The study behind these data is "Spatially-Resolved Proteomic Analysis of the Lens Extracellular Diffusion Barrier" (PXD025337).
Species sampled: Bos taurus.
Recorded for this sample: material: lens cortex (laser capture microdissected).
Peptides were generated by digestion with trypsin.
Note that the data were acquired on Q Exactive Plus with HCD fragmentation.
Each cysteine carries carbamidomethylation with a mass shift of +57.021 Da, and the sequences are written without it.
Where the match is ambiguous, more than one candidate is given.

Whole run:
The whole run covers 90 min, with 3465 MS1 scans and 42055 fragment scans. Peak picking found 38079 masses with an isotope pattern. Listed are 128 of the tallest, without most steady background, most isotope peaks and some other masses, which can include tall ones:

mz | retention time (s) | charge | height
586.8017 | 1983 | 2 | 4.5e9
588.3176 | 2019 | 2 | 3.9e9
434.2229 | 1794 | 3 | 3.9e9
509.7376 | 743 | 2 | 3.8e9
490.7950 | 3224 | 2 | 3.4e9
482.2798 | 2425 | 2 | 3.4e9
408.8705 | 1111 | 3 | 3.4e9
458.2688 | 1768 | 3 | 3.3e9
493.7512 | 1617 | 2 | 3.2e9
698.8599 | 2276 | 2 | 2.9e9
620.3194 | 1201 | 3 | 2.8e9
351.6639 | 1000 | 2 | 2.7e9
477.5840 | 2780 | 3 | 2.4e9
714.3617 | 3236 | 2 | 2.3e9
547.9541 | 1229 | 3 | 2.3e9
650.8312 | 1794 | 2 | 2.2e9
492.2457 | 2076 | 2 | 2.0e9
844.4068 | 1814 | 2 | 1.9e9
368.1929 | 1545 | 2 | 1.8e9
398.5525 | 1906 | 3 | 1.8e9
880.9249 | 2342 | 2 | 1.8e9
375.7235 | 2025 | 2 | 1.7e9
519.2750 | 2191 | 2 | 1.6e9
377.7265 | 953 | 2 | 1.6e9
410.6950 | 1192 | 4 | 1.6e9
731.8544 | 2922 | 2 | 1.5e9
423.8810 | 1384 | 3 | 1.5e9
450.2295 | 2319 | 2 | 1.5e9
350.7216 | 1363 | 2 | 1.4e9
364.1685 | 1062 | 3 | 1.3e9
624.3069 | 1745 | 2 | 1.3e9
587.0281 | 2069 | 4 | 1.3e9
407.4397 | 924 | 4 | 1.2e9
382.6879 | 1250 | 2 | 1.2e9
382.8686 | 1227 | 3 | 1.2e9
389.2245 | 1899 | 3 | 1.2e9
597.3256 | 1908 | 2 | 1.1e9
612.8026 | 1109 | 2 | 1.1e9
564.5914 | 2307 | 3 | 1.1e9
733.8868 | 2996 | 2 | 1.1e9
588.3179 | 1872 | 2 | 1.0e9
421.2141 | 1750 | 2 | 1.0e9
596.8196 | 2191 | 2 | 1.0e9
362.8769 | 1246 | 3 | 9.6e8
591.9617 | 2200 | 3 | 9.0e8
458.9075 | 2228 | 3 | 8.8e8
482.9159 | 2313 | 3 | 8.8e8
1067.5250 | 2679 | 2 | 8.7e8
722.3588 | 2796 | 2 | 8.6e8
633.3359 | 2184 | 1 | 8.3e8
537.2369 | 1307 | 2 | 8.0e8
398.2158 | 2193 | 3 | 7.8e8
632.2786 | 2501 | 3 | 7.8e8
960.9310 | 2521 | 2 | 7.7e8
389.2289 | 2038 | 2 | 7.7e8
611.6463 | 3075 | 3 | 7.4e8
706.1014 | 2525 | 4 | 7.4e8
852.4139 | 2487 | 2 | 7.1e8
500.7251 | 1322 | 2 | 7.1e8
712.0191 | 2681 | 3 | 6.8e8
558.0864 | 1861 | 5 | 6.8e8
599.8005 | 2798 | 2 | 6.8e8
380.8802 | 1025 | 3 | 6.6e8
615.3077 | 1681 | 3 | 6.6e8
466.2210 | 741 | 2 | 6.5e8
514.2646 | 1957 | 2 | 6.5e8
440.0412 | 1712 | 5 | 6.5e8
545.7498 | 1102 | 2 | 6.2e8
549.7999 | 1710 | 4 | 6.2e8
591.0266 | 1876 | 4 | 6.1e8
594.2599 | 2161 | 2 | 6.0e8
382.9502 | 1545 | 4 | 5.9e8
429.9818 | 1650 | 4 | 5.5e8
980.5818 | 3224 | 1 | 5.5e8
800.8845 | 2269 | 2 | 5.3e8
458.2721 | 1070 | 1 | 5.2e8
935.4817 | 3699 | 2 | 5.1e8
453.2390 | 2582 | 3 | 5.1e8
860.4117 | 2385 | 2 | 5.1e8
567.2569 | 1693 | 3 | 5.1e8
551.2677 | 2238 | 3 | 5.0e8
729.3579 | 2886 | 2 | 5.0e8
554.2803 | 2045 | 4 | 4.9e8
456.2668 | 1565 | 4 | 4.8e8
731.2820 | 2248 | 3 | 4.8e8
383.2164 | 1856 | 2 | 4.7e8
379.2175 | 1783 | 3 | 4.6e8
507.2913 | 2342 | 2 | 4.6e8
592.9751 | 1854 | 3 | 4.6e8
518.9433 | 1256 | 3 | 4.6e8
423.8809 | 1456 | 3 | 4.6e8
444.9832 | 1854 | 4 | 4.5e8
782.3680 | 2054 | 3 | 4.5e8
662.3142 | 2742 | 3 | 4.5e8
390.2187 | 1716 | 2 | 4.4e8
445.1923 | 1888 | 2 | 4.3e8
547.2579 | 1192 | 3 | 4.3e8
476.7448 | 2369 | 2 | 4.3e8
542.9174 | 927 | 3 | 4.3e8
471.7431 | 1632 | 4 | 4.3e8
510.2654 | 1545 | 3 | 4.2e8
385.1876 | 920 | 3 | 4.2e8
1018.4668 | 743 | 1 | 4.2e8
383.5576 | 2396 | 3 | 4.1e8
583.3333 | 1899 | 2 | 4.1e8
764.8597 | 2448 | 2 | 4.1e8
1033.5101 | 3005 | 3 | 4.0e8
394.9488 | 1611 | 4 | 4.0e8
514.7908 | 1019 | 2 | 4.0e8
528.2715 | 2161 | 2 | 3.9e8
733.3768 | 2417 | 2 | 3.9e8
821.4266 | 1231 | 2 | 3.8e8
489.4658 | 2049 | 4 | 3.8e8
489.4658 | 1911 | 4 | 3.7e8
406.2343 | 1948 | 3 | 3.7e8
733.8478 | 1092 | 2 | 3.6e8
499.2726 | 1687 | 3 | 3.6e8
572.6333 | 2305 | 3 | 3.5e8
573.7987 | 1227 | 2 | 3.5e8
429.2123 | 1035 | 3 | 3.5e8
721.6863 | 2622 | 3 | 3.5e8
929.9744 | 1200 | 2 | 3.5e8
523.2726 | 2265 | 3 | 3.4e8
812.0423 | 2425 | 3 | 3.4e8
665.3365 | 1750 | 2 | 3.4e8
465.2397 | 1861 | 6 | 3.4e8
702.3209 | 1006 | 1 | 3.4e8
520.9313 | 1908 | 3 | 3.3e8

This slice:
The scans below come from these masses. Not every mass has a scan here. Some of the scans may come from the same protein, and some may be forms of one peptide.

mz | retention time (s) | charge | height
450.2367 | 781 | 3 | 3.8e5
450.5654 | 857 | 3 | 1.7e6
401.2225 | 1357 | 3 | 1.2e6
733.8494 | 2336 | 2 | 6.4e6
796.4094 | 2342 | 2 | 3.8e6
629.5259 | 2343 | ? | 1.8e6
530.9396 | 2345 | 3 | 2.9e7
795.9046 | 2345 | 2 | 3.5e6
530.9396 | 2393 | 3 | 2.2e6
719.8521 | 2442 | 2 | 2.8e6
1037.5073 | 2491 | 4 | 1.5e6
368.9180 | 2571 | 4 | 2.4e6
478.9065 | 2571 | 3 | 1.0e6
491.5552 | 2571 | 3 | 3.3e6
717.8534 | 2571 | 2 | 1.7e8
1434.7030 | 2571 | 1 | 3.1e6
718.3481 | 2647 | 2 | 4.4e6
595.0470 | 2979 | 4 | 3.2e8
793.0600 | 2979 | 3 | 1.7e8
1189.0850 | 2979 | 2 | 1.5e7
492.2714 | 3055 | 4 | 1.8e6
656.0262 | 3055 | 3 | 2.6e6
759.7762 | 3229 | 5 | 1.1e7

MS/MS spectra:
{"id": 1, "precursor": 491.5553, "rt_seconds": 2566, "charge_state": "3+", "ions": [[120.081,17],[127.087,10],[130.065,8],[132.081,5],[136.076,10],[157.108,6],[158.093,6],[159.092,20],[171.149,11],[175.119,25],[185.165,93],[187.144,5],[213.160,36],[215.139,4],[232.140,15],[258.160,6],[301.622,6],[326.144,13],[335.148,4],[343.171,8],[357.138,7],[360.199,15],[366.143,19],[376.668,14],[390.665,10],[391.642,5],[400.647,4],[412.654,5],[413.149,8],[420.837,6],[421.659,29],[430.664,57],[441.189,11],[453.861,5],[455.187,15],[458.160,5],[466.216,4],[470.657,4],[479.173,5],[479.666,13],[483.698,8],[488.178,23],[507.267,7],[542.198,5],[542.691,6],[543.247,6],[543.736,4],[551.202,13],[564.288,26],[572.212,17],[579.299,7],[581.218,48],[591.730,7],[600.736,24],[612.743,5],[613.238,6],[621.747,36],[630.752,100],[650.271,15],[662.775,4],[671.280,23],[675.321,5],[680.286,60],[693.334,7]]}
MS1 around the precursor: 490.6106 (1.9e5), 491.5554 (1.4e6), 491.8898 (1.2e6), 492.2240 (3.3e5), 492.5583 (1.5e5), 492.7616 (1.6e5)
What each peak is: 175.119 y1 | 232.140 y2 | 360.199 y3 | 507.267 y4 | 564.288 y5 | 693.334 y6 | 430.664 y7^2 | 488.178 y8^2 | 581.218 y9^2 | 630.752 y10^2 | 420.837 y10^3 | 680.286 y11^2 | 453.861 y11^3 | 213.160 b2 | 157.108 y1-H2O | 158.093 y1-NH3 | 343.171 y3-NH3 | 675.321 y6-H2O | 421.659 y7-H2O^2 | 479.173 y8-H2O^2 | 479.666 y8-NH3^2 | 572.212 y9-H2O^2 | 621.747 y10-H2O^2 | 671.280 y11-H2O^2 | 185.165 a2 | 120.081 imm F | 159.092 imm W
Best hit: IVVWDEEGFQGR plus a calcium ion in place of two protons (+37.947 Da), site not determined
Match probability: 90%
From: Beta-crystallin A4 (CRYBA4, P11842)

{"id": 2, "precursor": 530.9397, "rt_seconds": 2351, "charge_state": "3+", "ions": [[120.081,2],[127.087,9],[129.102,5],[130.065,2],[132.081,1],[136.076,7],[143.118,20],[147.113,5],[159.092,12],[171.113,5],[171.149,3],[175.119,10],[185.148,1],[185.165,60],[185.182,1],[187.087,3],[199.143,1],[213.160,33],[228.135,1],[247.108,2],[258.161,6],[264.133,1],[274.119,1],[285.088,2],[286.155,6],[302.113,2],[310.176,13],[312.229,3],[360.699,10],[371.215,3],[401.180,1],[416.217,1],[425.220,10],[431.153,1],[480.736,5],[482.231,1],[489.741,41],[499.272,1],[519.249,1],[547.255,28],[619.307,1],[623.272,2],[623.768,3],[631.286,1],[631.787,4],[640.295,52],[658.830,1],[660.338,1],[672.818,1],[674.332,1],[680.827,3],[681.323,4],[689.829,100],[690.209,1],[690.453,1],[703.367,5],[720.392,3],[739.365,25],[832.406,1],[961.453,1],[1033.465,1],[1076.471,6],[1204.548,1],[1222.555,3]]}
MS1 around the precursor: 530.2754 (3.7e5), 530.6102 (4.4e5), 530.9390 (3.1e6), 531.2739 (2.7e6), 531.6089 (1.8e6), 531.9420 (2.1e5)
Relative to scan 1, the neutral mass is about 118.15 Da heavier. Shared peaks include scan 1's b2 and y1. Shifted by that mass, divided by the ion's charge: scan 1's y7^2 to 489.741 (y8^2 here), y8^2 to 547.255 (y9^2 here), y9^2 to 640.295 (y10^2 here), y10^2 to 689.829 (y11^2 here), y11^2 to 739.365 (y12^2 here).
What each peak is: 175.119 y1 | 720.392 y6 | 360.699 y6^2 | 425.220 y7^2 | 489.741 y8^2 | 547.255 y9^2 | 640.295 y10^2 | 689.829 y11^2 | 739.365 y12^2 | 213.160 b2 | 312.229 b3 | 371.215 y3-NH3 | 499.272 y4-NH3 | 703.367 y6-NH3 | 832.406 y7-NH3 | 416.217 y7-H2O^2 | 961.453 y8-NH3 | 480.736 y8-H2O^2 | 1076.471 y9-NH3 | 631.286 y10-H2O^2 | 631.787 y10-NH3^2 | 680.827 y11-H2O^2 | 185.165 a2 | 171.149 internal VV-CO | 199.143 internal VV | 258.161 internal VW-CO | 274.119 internal WD-CO | 286.155 internal VW | 302.113 internal WD | 401.180 internal VWD | 431.153 internal WDE | 120.081 imm F | 159.092 imm W | 681.323 y11-H2O^2 isotope
Best hit: IVVWDEEGFQGRR
Match probability: 99%
From: Beta-crystallin A4 (CRYBA4, P11842)

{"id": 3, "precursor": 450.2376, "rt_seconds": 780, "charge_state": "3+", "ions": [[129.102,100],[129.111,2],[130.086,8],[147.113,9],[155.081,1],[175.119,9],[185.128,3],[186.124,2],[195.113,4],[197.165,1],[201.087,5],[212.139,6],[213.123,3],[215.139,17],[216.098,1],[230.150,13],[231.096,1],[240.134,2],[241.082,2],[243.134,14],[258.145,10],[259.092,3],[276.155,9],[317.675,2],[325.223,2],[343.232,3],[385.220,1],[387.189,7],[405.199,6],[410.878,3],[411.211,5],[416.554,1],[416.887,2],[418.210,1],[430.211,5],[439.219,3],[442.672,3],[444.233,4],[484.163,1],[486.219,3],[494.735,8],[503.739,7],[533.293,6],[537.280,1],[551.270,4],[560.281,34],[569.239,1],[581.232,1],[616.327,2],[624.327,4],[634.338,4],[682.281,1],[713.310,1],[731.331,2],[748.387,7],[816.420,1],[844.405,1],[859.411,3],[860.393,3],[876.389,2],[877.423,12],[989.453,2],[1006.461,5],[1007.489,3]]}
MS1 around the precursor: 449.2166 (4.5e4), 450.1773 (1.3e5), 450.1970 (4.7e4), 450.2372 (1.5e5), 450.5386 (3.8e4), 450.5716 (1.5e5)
What each peak is: 147.113 y1 | 276.155 y2 | 405.199 y3 | 533.293 y4 | 634.338 y5 | 317.675 y5^2 | 748.387 y6 | 877.423 y7 | 439.219 y7^2 | 1006.461 y8 | 503.739 y8^2 | 560.281 y9^2 | 624.327 y10^2 | 416.554 y10^3 | 230.150 b2 | 343.232 b3 | 816.420 b7 | 537.280 b9^2 | 129.102 y1-H2O | 130.086 y1-NH3 | 258.145 y2-H2O | 387.189 y3-H2O | 616.327 y5-H2O | 859.411 y7-H2O | 860.393 y7-NH3 | 430.211 y7-H2O^2 | 989.453 y8-NH3 | 494.735 y8-H2O^2 | 551.270 y9-H2O^2 | 212.139 b2-H2O | 213.123 b2-NH3 | 325.223 b3-H2O | 444.233 precursor-H2O^3 | 215.139 internal LE-CO | 216.098 internal NT | 231.096 internal EE-CO | 241.082 internal EE-H2O | 243.134 internal LE | 259.092 internal EE | 486.219 internal LEEN | 416.887 y10^3 isotope
Best hit: TKLEENTKEEK
Match probability: 99%
From: Heat shock 70kD protein binding protein (ST13, A7E3S8)

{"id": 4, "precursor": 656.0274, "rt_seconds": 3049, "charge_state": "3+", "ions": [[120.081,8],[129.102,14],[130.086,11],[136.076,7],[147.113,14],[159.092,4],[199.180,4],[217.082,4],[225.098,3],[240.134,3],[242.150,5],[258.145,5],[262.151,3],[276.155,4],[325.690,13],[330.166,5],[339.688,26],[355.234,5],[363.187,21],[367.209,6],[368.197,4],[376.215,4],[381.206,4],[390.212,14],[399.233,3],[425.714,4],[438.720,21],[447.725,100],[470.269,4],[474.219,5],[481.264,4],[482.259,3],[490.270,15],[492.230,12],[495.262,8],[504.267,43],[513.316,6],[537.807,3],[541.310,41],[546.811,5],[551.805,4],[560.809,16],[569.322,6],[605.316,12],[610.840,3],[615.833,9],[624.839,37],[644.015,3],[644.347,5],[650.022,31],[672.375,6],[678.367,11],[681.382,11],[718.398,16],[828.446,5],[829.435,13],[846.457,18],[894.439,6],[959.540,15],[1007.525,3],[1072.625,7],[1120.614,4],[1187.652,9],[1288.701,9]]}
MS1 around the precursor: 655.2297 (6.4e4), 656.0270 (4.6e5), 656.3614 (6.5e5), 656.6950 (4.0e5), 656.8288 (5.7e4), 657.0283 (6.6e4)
What each peak is: 147.113 y1 | 276.155 y2 | 363.187 y3 | 492.230 y4 | 605.316 y5 | 718.398 y6 | 846.457 y7 | 959.540 y8 | 1072.625 y9 | 1187.652 y10 | 1288.701 y11 | 399.233 b3 | 470.269 b4 | 541.310 b5 | 678.367 b6 | 339.688 b6^2 | 390.212 b7^2 | 894.439 b8 | 447.725 b8^2 | 1007.525 b9 | 504.267 b9^2 | 1120.614 b10 | 560.809 b10^2 | 624.839 b11^2 | 681.382 b12^2 | 129.102 y1-H2O | 130.086 y1-NH3 | 258.145 y2-H2O | 474.219 y4-H2O | 828.446 y7-H2O | 829.435 y7-NH3 | 262.151 b5-H2O^2 | 381.206 b7-H2O^2 | 438.720 b8-H2O^2 | 495.262 b9-H2O^2 | 551.805 b10-H2O^2 | 615.833 b11-H2O^2 | 672.375 b12-H2O^2 | 513.316 a5 | 650.022 precursor-H2O^3 | 217.082 internal TD | 242.150 internal LQ | 330.166 internal TDL | 355.234 internal LLQ
Best hit: RLEAAHTDLLQLLESEK
Match probability: 99%
From: Tubulin-specific chaperone A (TBCA, P48427)

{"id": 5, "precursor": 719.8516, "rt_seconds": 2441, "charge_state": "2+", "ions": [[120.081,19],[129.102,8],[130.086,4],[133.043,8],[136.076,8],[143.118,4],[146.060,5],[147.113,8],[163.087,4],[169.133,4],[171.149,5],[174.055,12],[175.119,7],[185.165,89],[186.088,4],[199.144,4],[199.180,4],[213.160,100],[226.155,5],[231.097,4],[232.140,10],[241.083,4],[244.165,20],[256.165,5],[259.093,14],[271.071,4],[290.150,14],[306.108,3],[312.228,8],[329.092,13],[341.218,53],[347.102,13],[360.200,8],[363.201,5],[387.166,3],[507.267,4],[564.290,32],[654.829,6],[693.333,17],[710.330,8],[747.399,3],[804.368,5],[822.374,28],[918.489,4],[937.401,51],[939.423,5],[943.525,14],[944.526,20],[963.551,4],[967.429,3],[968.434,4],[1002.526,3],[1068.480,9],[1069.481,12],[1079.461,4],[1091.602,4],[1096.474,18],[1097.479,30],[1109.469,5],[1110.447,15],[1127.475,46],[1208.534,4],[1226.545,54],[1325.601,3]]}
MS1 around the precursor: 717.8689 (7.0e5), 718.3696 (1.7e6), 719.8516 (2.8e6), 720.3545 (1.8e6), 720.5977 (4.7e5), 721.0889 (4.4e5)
Relative to scan 1, this peptide measures about 33.96 Da lighter. Shared peaks include scan 1's b2, y1, y2, y3, y4, y5 and y6.
What each peak is: 175.119 y1 | 232.140 y2 | 360.200 y3 | 507.267 y4 | 564.290 y5 | 693.333 y6 | 822.374 y7 | 937.401 y8 | 1127.475 y9 | 1226.545 y10 | 1325.601 y11 | 213.160 b2 | 312.228 b3 | 804.368 y7-H2O | 1109.469 y9-H2O | 1110.447 y9-NH3 | 1208.534 y10-H2O | 185.165 a2 | 171.149 internal VV-CO | 186.088 internal QG | 199.144 internal VV | 231.097 internal EE-CO | 241.083 internal EE-H2O | 259.093 internal EE | 290.150 internal VW(kyn) | 306.108 internal W(kyn)D | 120.081 imm F
Best hit: IVVW(kyn)DEEGFQGR
Match probability: 90%
From: Beta-crystallin A4 (CRYBA4, P11842)

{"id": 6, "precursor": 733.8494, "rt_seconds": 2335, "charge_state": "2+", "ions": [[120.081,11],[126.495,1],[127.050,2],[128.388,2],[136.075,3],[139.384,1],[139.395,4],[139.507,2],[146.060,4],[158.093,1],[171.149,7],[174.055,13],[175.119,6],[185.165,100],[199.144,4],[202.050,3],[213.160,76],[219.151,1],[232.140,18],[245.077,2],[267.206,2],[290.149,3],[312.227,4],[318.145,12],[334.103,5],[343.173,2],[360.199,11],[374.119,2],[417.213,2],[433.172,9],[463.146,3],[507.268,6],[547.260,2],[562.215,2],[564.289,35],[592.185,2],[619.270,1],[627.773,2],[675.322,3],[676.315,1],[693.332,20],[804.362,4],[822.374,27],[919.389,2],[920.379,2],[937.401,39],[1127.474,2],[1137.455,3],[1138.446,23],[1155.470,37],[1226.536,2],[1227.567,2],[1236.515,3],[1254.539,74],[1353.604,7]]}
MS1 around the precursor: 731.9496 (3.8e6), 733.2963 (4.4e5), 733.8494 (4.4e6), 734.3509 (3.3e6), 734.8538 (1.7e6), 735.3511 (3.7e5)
Compared with scan 1, the neutral mass is about 5.96 Da lighter. The peaks in common include that scan's b2, y1, y2, y3, y4, y5 and y6. Shifted by that mass, divided by the ion's charge: that scan's y10^2 to 627.773.
What each peak is: 175.119 y1 | 232.140 y2 | 360.199 y3 | 507.268 y4 | 564.289 y5 | 693.332 y6 | 822.374 y7 | 937.401 y8 | 1155.470 y9 | 1254.539 y10 | 627.773 y10^2 | 1353.604 y11 | 213.160 b2 | 312.227 b3 | 158.093 y1-NH3 | 343.173 y3-NH3 | 547.260 y5-NH3 | 675.322 y6-H2O | 804.362 y7-H2O | 919.389 y8-H2O | 920.379 y8-NH3 | 1137.455 y9-H2O | 1138.446 y9-NH3 | 185.165 a2 | 171.149 internal VV-CO | 199.144 internal VV | 245.077 internal DE | 290.149 internal VW(diox)-CO | 318.145 internal VW(diox) | 334.103 internal W(diox)D | 374.119 internal DEE | 417.213 internal VVW(diox) | 433.172 internal VW(diox)D | 463.146 internal W(diox)DE | 562.215 internal VW(diox)DE | 592.185 internal W(diox)DEE | 120.081 imm F
Best hit: IVVW(diox)DEEGFQGR
Match probability: 90%
From: Beta-crystallin A4 (CRYBA4, P11842)

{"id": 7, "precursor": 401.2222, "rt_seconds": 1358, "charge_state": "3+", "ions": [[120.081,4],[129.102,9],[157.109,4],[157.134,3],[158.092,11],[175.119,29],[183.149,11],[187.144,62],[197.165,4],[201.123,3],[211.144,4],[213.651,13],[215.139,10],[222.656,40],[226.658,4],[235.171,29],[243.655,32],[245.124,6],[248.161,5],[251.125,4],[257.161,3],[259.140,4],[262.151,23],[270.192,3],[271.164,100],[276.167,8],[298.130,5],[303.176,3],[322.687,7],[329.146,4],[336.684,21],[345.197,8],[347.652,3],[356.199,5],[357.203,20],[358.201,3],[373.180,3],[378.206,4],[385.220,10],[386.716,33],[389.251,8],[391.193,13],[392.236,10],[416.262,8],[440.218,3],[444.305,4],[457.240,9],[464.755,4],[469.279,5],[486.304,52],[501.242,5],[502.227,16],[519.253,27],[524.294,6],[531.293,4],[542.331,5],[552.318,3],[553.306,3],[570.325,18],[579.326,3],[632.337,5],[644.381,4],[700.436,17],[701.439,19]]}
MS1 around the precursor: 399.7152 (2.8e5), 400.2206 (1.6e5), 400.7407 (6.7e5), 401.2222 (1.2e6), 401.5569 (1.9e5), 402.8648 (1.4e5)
What each peak is: 175.119 y1 | 262.151 y2 | 391.193 y3 | 519.253 y4 | 632.337 y5 | 257.161 b2 | 457.240 b4 | 570.325 b5 | 157.109 y1-H2O | 158.092 y1-NH3 | 245.124 y2-NH3 | 373.180 y3-H2O | 501.242 y4-H2O | 502.227 y4-NH3 | 251.125 y4-H2O^2 | 120.081 b2-H2O^2 | 440.218 b4-NH3 | 552.318 b5-H2O | 542.331 a5 | 329.146 internal QAE
Best hit: KQAEILQESR
Match probability: 98%
From: Tubulin-specific chaperone A (TBCA, P48427)

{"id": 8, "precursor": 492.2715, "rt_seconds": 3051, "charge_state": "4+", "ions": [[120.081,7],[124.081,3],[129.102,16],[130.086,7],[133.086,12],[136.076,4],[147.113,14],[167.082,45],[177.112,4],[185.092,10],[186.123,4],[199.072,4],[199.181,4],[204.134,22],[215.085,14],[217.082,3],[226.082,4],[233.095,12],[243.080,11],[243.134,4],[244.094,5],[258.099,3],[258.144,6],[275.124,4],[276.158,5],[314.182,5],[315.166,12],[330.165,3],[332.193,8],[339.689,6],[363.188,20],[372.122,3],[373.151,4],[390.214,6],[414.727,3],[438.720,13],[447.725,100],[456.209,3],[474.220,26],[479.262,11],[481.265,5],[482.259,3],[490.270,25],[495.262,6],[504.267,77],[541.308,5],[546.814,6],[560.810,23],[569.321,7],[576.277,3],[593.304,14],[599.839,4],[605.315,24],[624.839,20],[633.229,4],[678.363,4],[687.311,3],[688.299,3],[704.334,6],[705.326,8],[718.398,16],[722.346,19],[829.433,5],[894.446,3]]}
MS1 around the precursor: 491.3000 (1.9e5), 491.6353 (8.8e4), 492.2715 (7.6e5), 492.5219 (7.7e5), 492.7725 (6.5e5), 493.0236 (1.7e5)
The same neutral mass as scan 4, at another charge and at about the same time. Recurring here: that scan's b9^2, b10^2, b11^2, y1, y2, y3, y5 and y6.
What each peak is: 147.113 y1 | 276.158 y2 | 363.188 y3 | 605.315 y5 | 718.398 y6 | 541.308 b5 | 678.363 b6 | 339.689 b6^2 | 390.214 b7^2 | 894.446 b8 | 447.725 b8^2 | 504.267 b9^2 | 560.810 b10^2 | 624.839 b11^2 | 129.102 y1-H2O | 130.086 y1-NH3 | 258.144 y2-H2O | 474.220 y4-H2O | 829.433 y7-NH3 | 414.727 y7-H2O^2 | 438.720 b8-H2O^2 | 495.262 b9-H2O^2 | 199.072 internal TD-H2O | 217.082 internal TD | 243.134 internal LE | 330.165 internal TDL
Best hit: RLEAAHTDLLQLLESEK
Match probability: 99%
From: Tubulin-specific chaperone A (TBCA, P48427)

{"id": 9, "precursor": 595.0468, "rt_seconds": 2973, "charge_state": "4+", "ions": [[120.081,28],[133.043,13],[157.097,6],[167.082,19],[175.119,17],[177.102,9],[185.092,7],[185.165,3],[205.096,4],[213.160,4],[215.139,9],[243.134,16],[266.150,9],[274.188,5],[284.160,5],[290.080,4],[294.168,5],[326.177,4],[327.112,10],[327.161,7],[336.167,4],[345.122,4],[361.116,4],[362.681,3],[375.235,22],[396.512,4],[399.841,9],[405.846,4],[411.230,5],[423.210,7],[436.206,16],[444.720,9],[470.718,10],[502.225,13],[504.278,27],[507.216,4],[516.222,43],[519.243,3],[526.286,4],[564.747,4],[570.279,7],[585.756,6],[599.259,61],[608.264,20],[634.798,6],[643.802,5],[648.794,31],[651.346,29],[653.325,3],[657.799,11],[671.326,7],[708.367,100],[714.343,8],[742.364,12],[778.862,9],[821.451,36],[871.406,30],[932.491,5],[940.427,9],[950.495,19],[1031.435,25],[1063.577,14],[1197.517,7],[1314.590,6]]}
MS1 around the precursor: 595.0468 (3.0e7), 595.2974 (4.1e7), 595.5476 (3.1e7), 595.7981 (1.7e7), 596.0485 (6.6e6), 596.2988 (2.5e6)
What each peak is: 175.119 y1 | 274.188 y2 | 375.235 y3 | 504.278 y4 | 651.346 y5 | 326.177 y5^2 | 708.367 y6 | 821.451 y7 | 411.230 y7^2 | 950.495 y8 | 1063.577 y9 | 294.168 b2 | 423.210 b3 | 570.279 b4 | 671.326 b5 | 336.167 b5^2 | 742.364 b6 | 871.406 b7 | 436.206 b7^2 | 1031.435 b8 | 516.222 b8^2 | 564.747 b9^2 | 608.264 b10^2 | 405.846 b10^3 | 1314.590 b11 | 657.799 b11^2 | 714.343 b12^2 | 778.862 b13^2 | 932.491 y8-H2O | 327.161 b5-H2O^2 | 362.681 b6-H2O^2 | 507.216 b8-H2O^2 | 1197.517 b10-H2O | 599.259 b10-H2O^2 | 648.794 b11-H2O^2 | 157.097 internal PS-CO | 167.082 internal PS-H2O | 177.102 internal GF-CO | 185.092 internal PS | 185.165 internal VL-CO | 205.096 internal GF | 213.160 internal VL | 215.139 internal LE-CO | 243.134 internal LE | 266.150 internal PSV-H2O | 284.160 internal PSV | 290.080 internal EC | 327.112 internal CPS-H2O | 345.122 internal CPS | 361.116 internal AEC | 526.286 internal PSVLE | 120.081 imm F | 133.043 imm C(cam)
Best hit: RHEFTAECPSVLELGFETVR
Match probability: 99%
From: Beta-crystallin A4 (CRYBA4, P11842)

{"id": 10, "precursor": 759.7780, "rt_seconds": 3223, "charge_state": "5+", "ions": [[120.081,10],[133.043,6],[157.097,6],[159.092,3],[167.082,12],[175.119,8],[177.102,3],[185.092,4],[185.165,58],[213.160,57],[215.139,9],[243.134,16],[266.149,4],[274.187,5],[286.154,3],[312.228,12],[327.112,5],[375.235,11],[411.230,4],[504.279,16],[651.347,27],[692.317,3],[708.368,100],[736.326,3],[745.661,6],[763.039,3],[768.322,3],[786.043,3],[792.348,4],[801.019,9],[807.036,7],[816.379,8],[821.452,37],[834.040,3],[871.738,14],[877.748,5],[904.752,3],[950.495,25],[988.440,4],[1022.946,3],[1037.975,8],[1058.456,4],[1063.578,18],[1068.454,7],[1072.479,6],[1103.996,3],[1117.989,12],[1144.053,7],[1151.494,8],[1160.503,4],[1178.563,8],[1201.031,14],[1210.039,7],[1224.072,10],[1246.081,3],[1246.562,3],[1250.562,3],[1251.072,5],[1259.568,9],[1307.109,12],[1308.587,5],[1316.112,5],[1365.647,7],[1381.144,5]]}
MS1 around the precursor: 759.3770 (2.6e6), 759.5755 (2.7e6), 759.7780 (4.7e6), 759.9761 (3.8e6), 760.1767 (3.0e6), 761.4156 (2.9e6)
What each peak is: 175.119 y1 | 274.187 y2 | 375.235 y3 | 504.279 y4 | 651.347 y5 | 708.368 y6 | 821.452 y7 | 411.230 y7^2 | 950.495 y8 | 1063.578 y9 | 213.160 b2 | 312.228 b3 | 1144.053 b19^2 | 763.039 b19^3 | 1224.072 b20^2 | 816.379 b20^3 | 1316.112 b22^2 | 877.748 b22^3 | 1365.647 b23^2 | 1307.109 b22-H2O^2 | 185.165 a2 | 157.097 internal PS-CO | 167.082 internal PS-H2O | 185.092 internal PS | 215.139 internal LE-CO | 243.134 internal LE | 286.154 internal VW | 120.081 imm F | 133.043 imm C(cam) | 159.092 imm W
Best hit: IVVWDEEGFQGRRHEFTAECPSVLELGFETVR with an M+2 precursor
Match probability: 90%
From: Beta-crystallin A4 (CRYBA4, P11842)

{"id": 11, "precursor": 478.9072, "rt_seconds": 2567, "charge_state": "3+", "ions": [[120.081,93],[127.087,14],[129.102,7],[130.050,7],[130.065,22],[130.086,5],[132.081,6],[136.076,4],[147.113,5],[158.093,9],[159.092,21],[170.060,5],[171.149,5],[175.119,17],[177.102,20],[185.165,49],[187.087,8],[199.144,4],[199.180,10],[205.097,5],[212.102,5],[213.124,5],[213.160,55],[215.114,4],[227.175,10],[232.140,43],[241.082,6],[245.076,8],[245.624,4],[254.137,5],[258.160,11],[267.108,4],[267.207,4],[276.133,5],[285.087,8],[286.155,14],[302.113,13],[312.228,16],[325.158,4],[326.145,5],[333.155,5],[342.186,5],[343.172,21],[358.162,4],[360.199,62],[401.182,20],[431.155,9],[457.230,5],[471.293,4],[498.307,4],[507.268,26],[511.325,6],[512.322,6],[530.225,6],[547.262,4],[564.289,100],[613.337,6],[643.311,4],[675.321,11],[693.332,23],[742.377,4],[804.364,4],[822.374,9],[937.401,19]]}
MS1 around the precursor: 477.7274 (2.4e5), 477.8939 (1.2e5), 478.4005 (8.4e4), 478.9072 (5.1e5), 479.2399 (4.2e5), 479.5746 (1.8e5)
Relative to scan 5, the neutral mass is about 3.99 Da lighter. Shared peaks include that scan's y1, y2, y3, y4, y5, y6, y7 and y8.
What each peak is: 175.119 y1 | 232.140 y2 | 360.199 y3 | 507.268 y4 | 254.137 y4^2 | 564.289 y5 | 693.332 y6 | 822.374 y7 | 937.401 y8 | 213.160 b2 | 312.228 b3 | 498.307 b4 | 613.337 b5 | 742.377 b6 | 158.093 y1-NH3 | 215.114 y2-NH3 | 342.186 y3-H2O | 343.172 y3-NH3 | 245.624 y4-NH3^2 | 547.262 y5-NH3 | 675.321 y6-H2O | 804.364 y7-H2O | 185.165 a2 | 171.149 internal VV-CO | 177.102 internal GF-CO | 199.144 internal VV | 205.097 internal GF | 245.076 internal DE | 258.160 internal VW-CO | 276.133 internal FQ | 286.155 internal VW | 302.113 internal WD | 333.155 internal GFQ | 401.182 internal VWD | 431.155 internal WDE | 530.225 internal VWDE | 120.081 imm F | 159.092 imm W
Best hit: IVVWDEEGFQGR
Match probability: 99%
From: Beta-crystallin A4 (CRYBA4, P11842)

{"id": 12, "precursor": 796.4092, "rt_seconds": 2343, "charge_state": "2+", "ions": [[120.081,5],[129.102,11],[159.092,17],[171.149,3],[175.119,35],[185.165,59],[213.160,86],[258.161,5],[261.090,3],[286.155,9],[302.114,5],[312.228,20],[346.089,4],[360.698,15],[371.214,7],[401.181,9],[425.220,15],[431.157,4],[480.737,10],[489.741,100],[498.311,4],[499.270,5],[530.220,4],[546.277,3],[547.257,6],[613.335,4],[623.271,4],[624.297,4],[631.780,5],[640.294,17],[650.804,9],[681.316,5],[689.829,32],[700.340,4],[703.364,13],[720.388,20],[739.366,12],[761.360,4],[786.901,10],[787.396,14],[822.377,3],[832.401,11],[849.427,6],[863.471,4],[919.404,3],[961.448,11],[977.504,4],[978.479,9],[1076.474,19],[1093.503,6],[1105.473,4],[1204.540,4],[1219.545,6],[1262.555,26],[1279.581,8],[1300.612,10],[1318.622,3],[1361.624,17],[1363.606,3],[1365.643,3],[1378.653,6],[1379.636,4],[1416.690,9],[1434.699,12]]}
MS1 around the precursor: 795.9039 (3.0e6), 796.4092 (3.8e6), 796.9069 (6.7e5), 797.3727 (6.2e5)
What each peak is: 175.119 y1 | 720.388 y6 | 360.698 y6^2 | 849.427 y7 | 425.220 y7^2 | 978.479 y8 | 489.741 y8^2 | 1093.503 y9 | 547.257 y9^2 | 1279.581 y10 | 640.294 y10^2 | 1378.653 y11 | 689.829 y11^2 | 739.366 y12^2 | 213.160 b2 | 312.228 b3 | 498.311 b4 | 613.335 b5 | 1416.690 b12 | 371.214 y3-NH3 | 499.270 y4-NH3 | 703.364 y6-NH3 | 832.401 y7-NH3 | 961.448 y8-NH3 | 480.737 y8-H2O^2 | 1076.474 y9-NH3 | 1262.555 y10-NH3 | 631.780 y10-NH3^2 | 1361.624 y11-NH3 | 681.316 y11-NH3^2 | 700.340 b12-NH3^2 | 185.165 a2 | 786.901 precursor-H2O^2 | 787.396 precursor-NH3^2 | 258.161 internal VW-CO | 286.155 internal VW | 302.114 internal WD | 401.181 internal VWD | 431.157 internal WDE | 120.081 imm F | 159.092 imm W
Best hit: IVVWDEEGFQGRR with an M+1 precursor
Match probability: 99%
From: Beta-crystallin A4 (CRYBA4, P11842)

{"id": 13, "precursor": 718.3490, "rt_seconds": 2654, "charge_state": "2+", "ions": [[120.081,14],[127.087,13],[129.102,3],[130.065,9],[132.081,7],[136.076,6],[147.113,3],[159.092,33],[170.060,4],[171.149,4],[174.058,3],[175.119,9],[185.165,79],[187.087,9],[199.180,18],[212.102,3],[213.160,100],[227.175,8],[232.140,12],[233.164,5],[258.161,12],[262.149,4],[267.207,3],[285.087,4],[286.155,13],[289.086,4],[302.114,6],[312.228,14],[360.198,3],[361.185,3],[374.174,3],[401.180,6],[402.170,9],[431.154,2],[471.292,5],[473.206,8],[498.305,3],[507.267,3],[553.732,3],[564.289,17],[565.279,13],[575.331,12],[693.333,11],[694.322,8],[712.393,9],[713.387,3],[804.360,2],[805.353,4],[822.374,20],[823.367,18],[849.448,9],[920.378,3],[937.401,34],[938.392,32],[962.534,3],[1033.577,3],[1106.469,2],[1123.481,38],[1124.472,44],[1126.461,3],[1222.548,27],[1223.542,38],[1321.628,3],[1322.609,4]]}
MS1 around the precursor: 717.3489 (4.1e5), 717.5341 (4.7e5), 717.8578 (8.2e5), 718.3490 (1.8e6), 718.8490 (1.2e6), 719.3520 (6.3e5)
Relative to scan 11, the neutral mass is about 0.98 Da heavier. The peaks in common include scan 11's b2, b3, b4, y1 and y2. Moved by the same mass: that scan's y3 to 361.185, y5 to 565.279, y6 to 694.322, y7 to 823.367, y8 to 938.392.
What each peak is: 175.119 y1 | 232.140 y2 | 361.185 y3 | 565.279 y5 | 694.322 y6 | 823.367 y7 | 938.392 y8 | 1124.472 y9 | 1223.542 y10 | 1322.609 y11 | 213.160 b2 | 312.228 b3 | 498.305 b4 | 805.353 y7-H2O | 920.378 y8-H2O | 1106.469 y9-H2O | 553.732 y9-H2O^2 | 185.165 a2 | 258.161 internal VW-CO | 286.155 internal VW | 302.114 internal WD | 120.081 imm F | 159.092 imm W
Best hit: IVVWDEEGFQ(deam)GR
Match probability: 75%
Next best: IVVWDEEGFQGR with an M+1 precursor - 5%
The extra dalton could be deamidation or an isotope peak.
From: Beta-crystallin A4 (CRYBA4, P11842), if the peptide is right

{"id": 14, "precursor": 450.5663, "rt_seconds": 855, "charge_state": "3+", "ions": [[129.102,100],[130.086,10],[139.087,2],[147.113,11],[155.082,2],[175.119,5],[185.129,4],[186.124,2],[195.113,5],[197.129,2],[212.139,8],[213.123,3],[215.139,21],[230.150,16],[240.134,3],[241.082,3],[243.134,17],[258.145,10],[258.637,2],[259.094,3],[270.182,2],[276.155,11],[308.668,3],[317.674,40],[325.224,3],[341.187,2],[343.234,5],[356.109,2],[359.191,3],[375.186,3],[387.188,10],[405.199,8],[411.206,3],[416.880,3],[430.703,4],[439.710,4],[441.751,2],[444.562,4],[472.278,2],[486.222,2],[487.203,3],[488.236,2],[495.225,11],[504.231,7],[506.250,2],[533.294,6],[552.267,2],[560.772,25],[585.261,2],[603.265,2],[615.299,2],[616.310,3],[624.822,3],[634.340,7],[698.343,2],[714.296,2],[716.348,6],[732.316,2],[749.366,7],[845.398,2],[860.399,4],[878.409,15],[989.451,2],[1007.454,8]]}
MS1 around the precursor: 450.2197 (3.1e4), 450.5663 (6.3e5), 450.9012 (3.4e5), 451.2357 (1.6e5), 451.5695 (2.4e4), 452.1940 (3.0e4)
Compared with scan 3, this peptide measures about 0.99 Da heavier. Recurring here: that scan's b2, b3, y1, y2, y3, y4, y5 and y5^2. Moved by the same mass, divided by the ion's charge: that scan's y6 to 749.366, y7 to 878.409, y7^2 to 439.710, y8 to 1007.454, y8^2 to 504.231.
What each peak is: 147.113 y1 | 276.155 y2 | 405.199 y3 | 533.294 y4 | 634.340 y5 | 317.674 y5^2 | 749.366 y6 | 375.186 y6^2 | 878.409 y7 | 439.710 y7^2 | 1007.454 y8 | 504.231 y8^2 | 560.772 y9^2 | 624.822 y10^2 | 416.880 y10^3 | 230.150 b2 | 343.234 b3 | 472.278 b4 | 716.348 b6 | 129.102 y1-H2O | 130.086 y1-NH3 | 258.145 y2-H2O | 387.188 y3-H2O | 258.637 y4-NH3^2 | 308.668 y5-H2O^2 | 860.399 y7-H2O | 430.703 y7-H2O^2 | 989.451 y8-H2O | 495.225 y8-H2O^2 | 616.310 y10-NH3^2 | 212.139 b2-H2O | 213.123 b2-NH3 | 325.224 b3-H2O | 698.343 b6-H2O | 444.562 precursor-H2O^3 | 215.139 internal LE-CO | 241.082 internal EE-H2O | 243.134 internal LE | 259.094 internal EE | 359.191 internal TKE | 487.203 internal LEEN(deam) | 488.236 internal TKEE
Best hit: TKLEEN(deam)TKEEK
Match probability: 99%
From: Heat shock 70kD protein binding protein (ST13, A7E3S8)

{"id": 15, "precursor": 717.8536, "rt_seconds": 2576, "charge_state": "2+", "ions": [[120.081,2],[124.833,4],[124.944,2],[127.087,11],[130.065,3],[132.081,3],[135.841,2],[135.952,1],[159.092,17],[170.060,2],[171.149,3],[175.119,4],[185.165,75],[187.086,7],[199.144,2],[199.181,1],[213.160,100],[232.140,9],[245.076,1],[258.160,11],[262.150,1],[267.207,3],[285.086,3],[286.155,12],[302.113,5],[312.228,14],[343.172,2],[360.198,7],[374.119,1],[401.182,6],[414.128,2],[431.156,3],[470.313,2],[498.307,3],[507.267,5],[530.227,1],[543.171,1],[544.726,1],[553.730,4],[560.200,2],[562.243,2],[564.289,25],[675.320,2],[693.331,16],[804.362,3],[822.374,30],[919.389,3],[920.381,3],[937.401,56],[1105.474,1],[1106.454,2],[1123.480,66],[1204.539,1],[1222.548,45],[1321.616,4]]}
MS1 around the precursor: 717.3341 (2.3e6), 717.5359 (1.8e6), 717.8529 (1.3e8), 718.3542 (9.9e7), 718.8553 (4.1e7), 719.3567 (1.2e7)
Same neutral mass as scan 11, in a different charge state and at about the same time. Shared peaks include scan 11's y1, y2, y3, y4, y5, y6, y7 and y8.
What each peak is: 175.119 y1 | 232.140 y2 | 360.198 y3 | 507.267 y4 | 564.289 y5 | 693.331 y6 | 822.374 y7 | 937.401 y8 | 1123.480 y9 | 562.243 y9^2 | 1222.548 y10 | 1321.616 y11 | 213.160 b2 | 312.228 b3 | 498.307 b4 | 343.172 y3-NH3 | 675.320 y6-H2O | 804.362 y7-H2O | 919.389 y8-H2O | 920.381 y8-NH3 | 1105.474 y9-H2O | 1106.454 y9-NH3 | 553.730 y9-NH3^2 | 1204.539 y10-H2O | 185.165 a2 | 470.313 a4 | 171.149 internal VV-CO | 199.144 internal VV | 245.076 internal DE | 258.160 internal VW-CO | 286.155 internal VW | 302.113 internal WD | 374.119 internal DEE | 401.182 internal VWD | 431.156 internal WDE | 530.227 internal VWDE | 560.200 internal WDEE | 120.081 imm F | 159.092 imm W
Best hit: IVVWDEEGFQGR
Match probability: 99%
From: Beta-crystallin A4 (CRYBA4, P11842)

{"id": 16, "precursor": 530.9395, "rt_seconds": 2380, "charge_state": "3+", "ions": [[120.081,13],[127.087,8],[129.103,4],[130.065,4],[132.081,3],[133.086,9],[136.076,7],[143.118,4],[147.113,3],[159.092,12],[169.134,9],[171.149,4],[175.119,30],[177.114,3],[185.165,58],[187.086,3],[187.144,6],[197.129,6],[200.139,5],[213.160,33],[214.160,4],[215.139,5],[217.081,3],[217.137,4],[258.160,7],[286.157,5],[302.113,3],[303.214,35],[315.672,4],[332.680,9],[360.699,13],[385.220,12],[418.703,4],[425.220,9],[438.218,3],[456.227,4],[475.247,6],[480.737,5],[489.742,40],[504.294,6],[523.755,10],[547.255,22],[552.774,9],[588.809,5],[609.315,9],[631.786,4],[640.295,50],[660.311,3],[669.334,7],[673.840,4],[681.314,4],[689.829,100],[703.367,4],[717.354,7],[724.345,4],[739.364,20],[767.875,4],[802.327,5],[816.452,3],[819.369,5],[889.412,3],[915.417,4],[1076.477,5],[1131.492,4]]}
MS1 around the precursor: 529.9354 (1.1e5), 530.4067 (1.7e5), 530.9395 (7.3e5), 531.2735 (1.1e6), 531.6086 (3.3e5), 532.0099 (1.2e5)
The same precursor as scan 2 and at about the same time. Recurring here: that scan's y1, y6^2, y7^2, y8^2, y9^2, y10^2, y11^2 and y12^2.
What each peak is: 175.119 y1 | 360.699 y6^2 | 425.220 y7^2 | 489.742 y8^2 | 547.255 y9^2 | 640.295 y10^2 | 689.829 y11^2 | 739.364 y12^2 | 213.160 b2 | 703.367 y6-NH3 | 480.737 y8-H2O^2 | 1076.477 y9-NH3 | 631.786 y10-NH3^2 | 681.314 y11-NH3^2 | 185.165 a2 | 258.160 internal VW-CO | 286.157 internal VW | 302.113 internal WD | 120.081 imm F | 159.092 imm W
Best hit: IVVWDEEGFQGRR
Match probability: 99%
From: Beta-crystallin A4 (CRYBA4, P11842)

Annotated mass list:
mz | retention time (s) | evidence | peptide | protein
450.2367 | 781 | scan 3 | TKLEENTKEEK | ST13
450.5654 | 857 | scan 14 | TKLEEN(deam)TKEEK | ST13
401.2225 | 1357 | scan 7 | KQAEILQESR | TBCA
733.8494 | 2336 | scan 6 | IVVW(diox)DEEGFQGR | CRYBA4
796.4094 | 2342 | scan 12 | IVVWDEEGFQGRR with an M+1 precursor | CRYBA4
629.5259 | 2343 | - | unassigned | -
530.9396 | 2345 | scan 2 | IVVWDEEGFQGRR | CRYBA4
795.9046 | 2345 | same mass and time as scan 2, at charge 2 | IVVWDEEGFQGRR | CRYBA4
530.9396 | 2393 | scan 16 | IVVWDEEGFQGRR | CRYBA4
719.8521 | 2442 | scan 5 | IVVW(kyn)DEEGFQGR | CRYBA4
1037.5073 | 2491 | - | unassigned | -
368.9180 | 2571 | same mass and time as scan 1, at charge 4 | IVVWDEEGFQGR + a calcium ion in place of two protons (+37.947 Da) (site open) | CRYBA4
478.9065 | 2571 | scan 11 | IVVWDEEGFQGR | CRYBA4
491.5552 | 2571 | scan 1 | IVVWDEEGFQGR with a calcium ion in place of two protons (+37.947 Da); the site is not settled | CRYBA4
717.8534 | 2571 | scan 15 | IVVWDEEGFQGR | CRYBA4
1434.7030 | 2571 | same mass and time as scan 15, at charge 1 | IVVWDEEGFQGR | CRYBA4
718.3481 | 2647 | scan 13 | IVVWDEEGFQ(deam)GR (uncertain) | CRYBA4, if the peptide is right
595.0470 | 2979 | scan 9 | RHEFTAECPSVLELGFETVR | CRYBA4
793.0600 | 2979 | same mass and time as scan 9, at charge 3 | RHEFTAECPSVLELGFETVR | CRYBA4
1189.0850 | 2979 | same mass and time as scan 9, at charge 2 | RHEFTAECPSVLELGFETVR | CRYBA4
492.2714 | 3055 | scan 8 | RLEAAHTDLLQLLESEK | TBCA
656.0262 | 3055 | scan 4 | RLEAAHTDLLQLLESEK | TBCA
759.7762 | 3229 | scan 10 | IVVWDEEGFQGRRHEFTAECPSVLELGFETVR with an M+2 precursor | CRYBA4

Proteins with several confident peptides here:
- Scans 1, 2, 5, 6, 9, 10, 11, 12, 15 and 16: 4 peptides of Beta-crystallin A4 (CRYBA4, P11842). These scans cover residues 28-59 of its 210 residues. Scan 13 may belong here too.
- Scans 4, 7 and 8: 2 peptides of Tubulin-specific chaperone A (TBCA, P48427). These scans cover residues 52-61 and 70-86 of its 108 residues.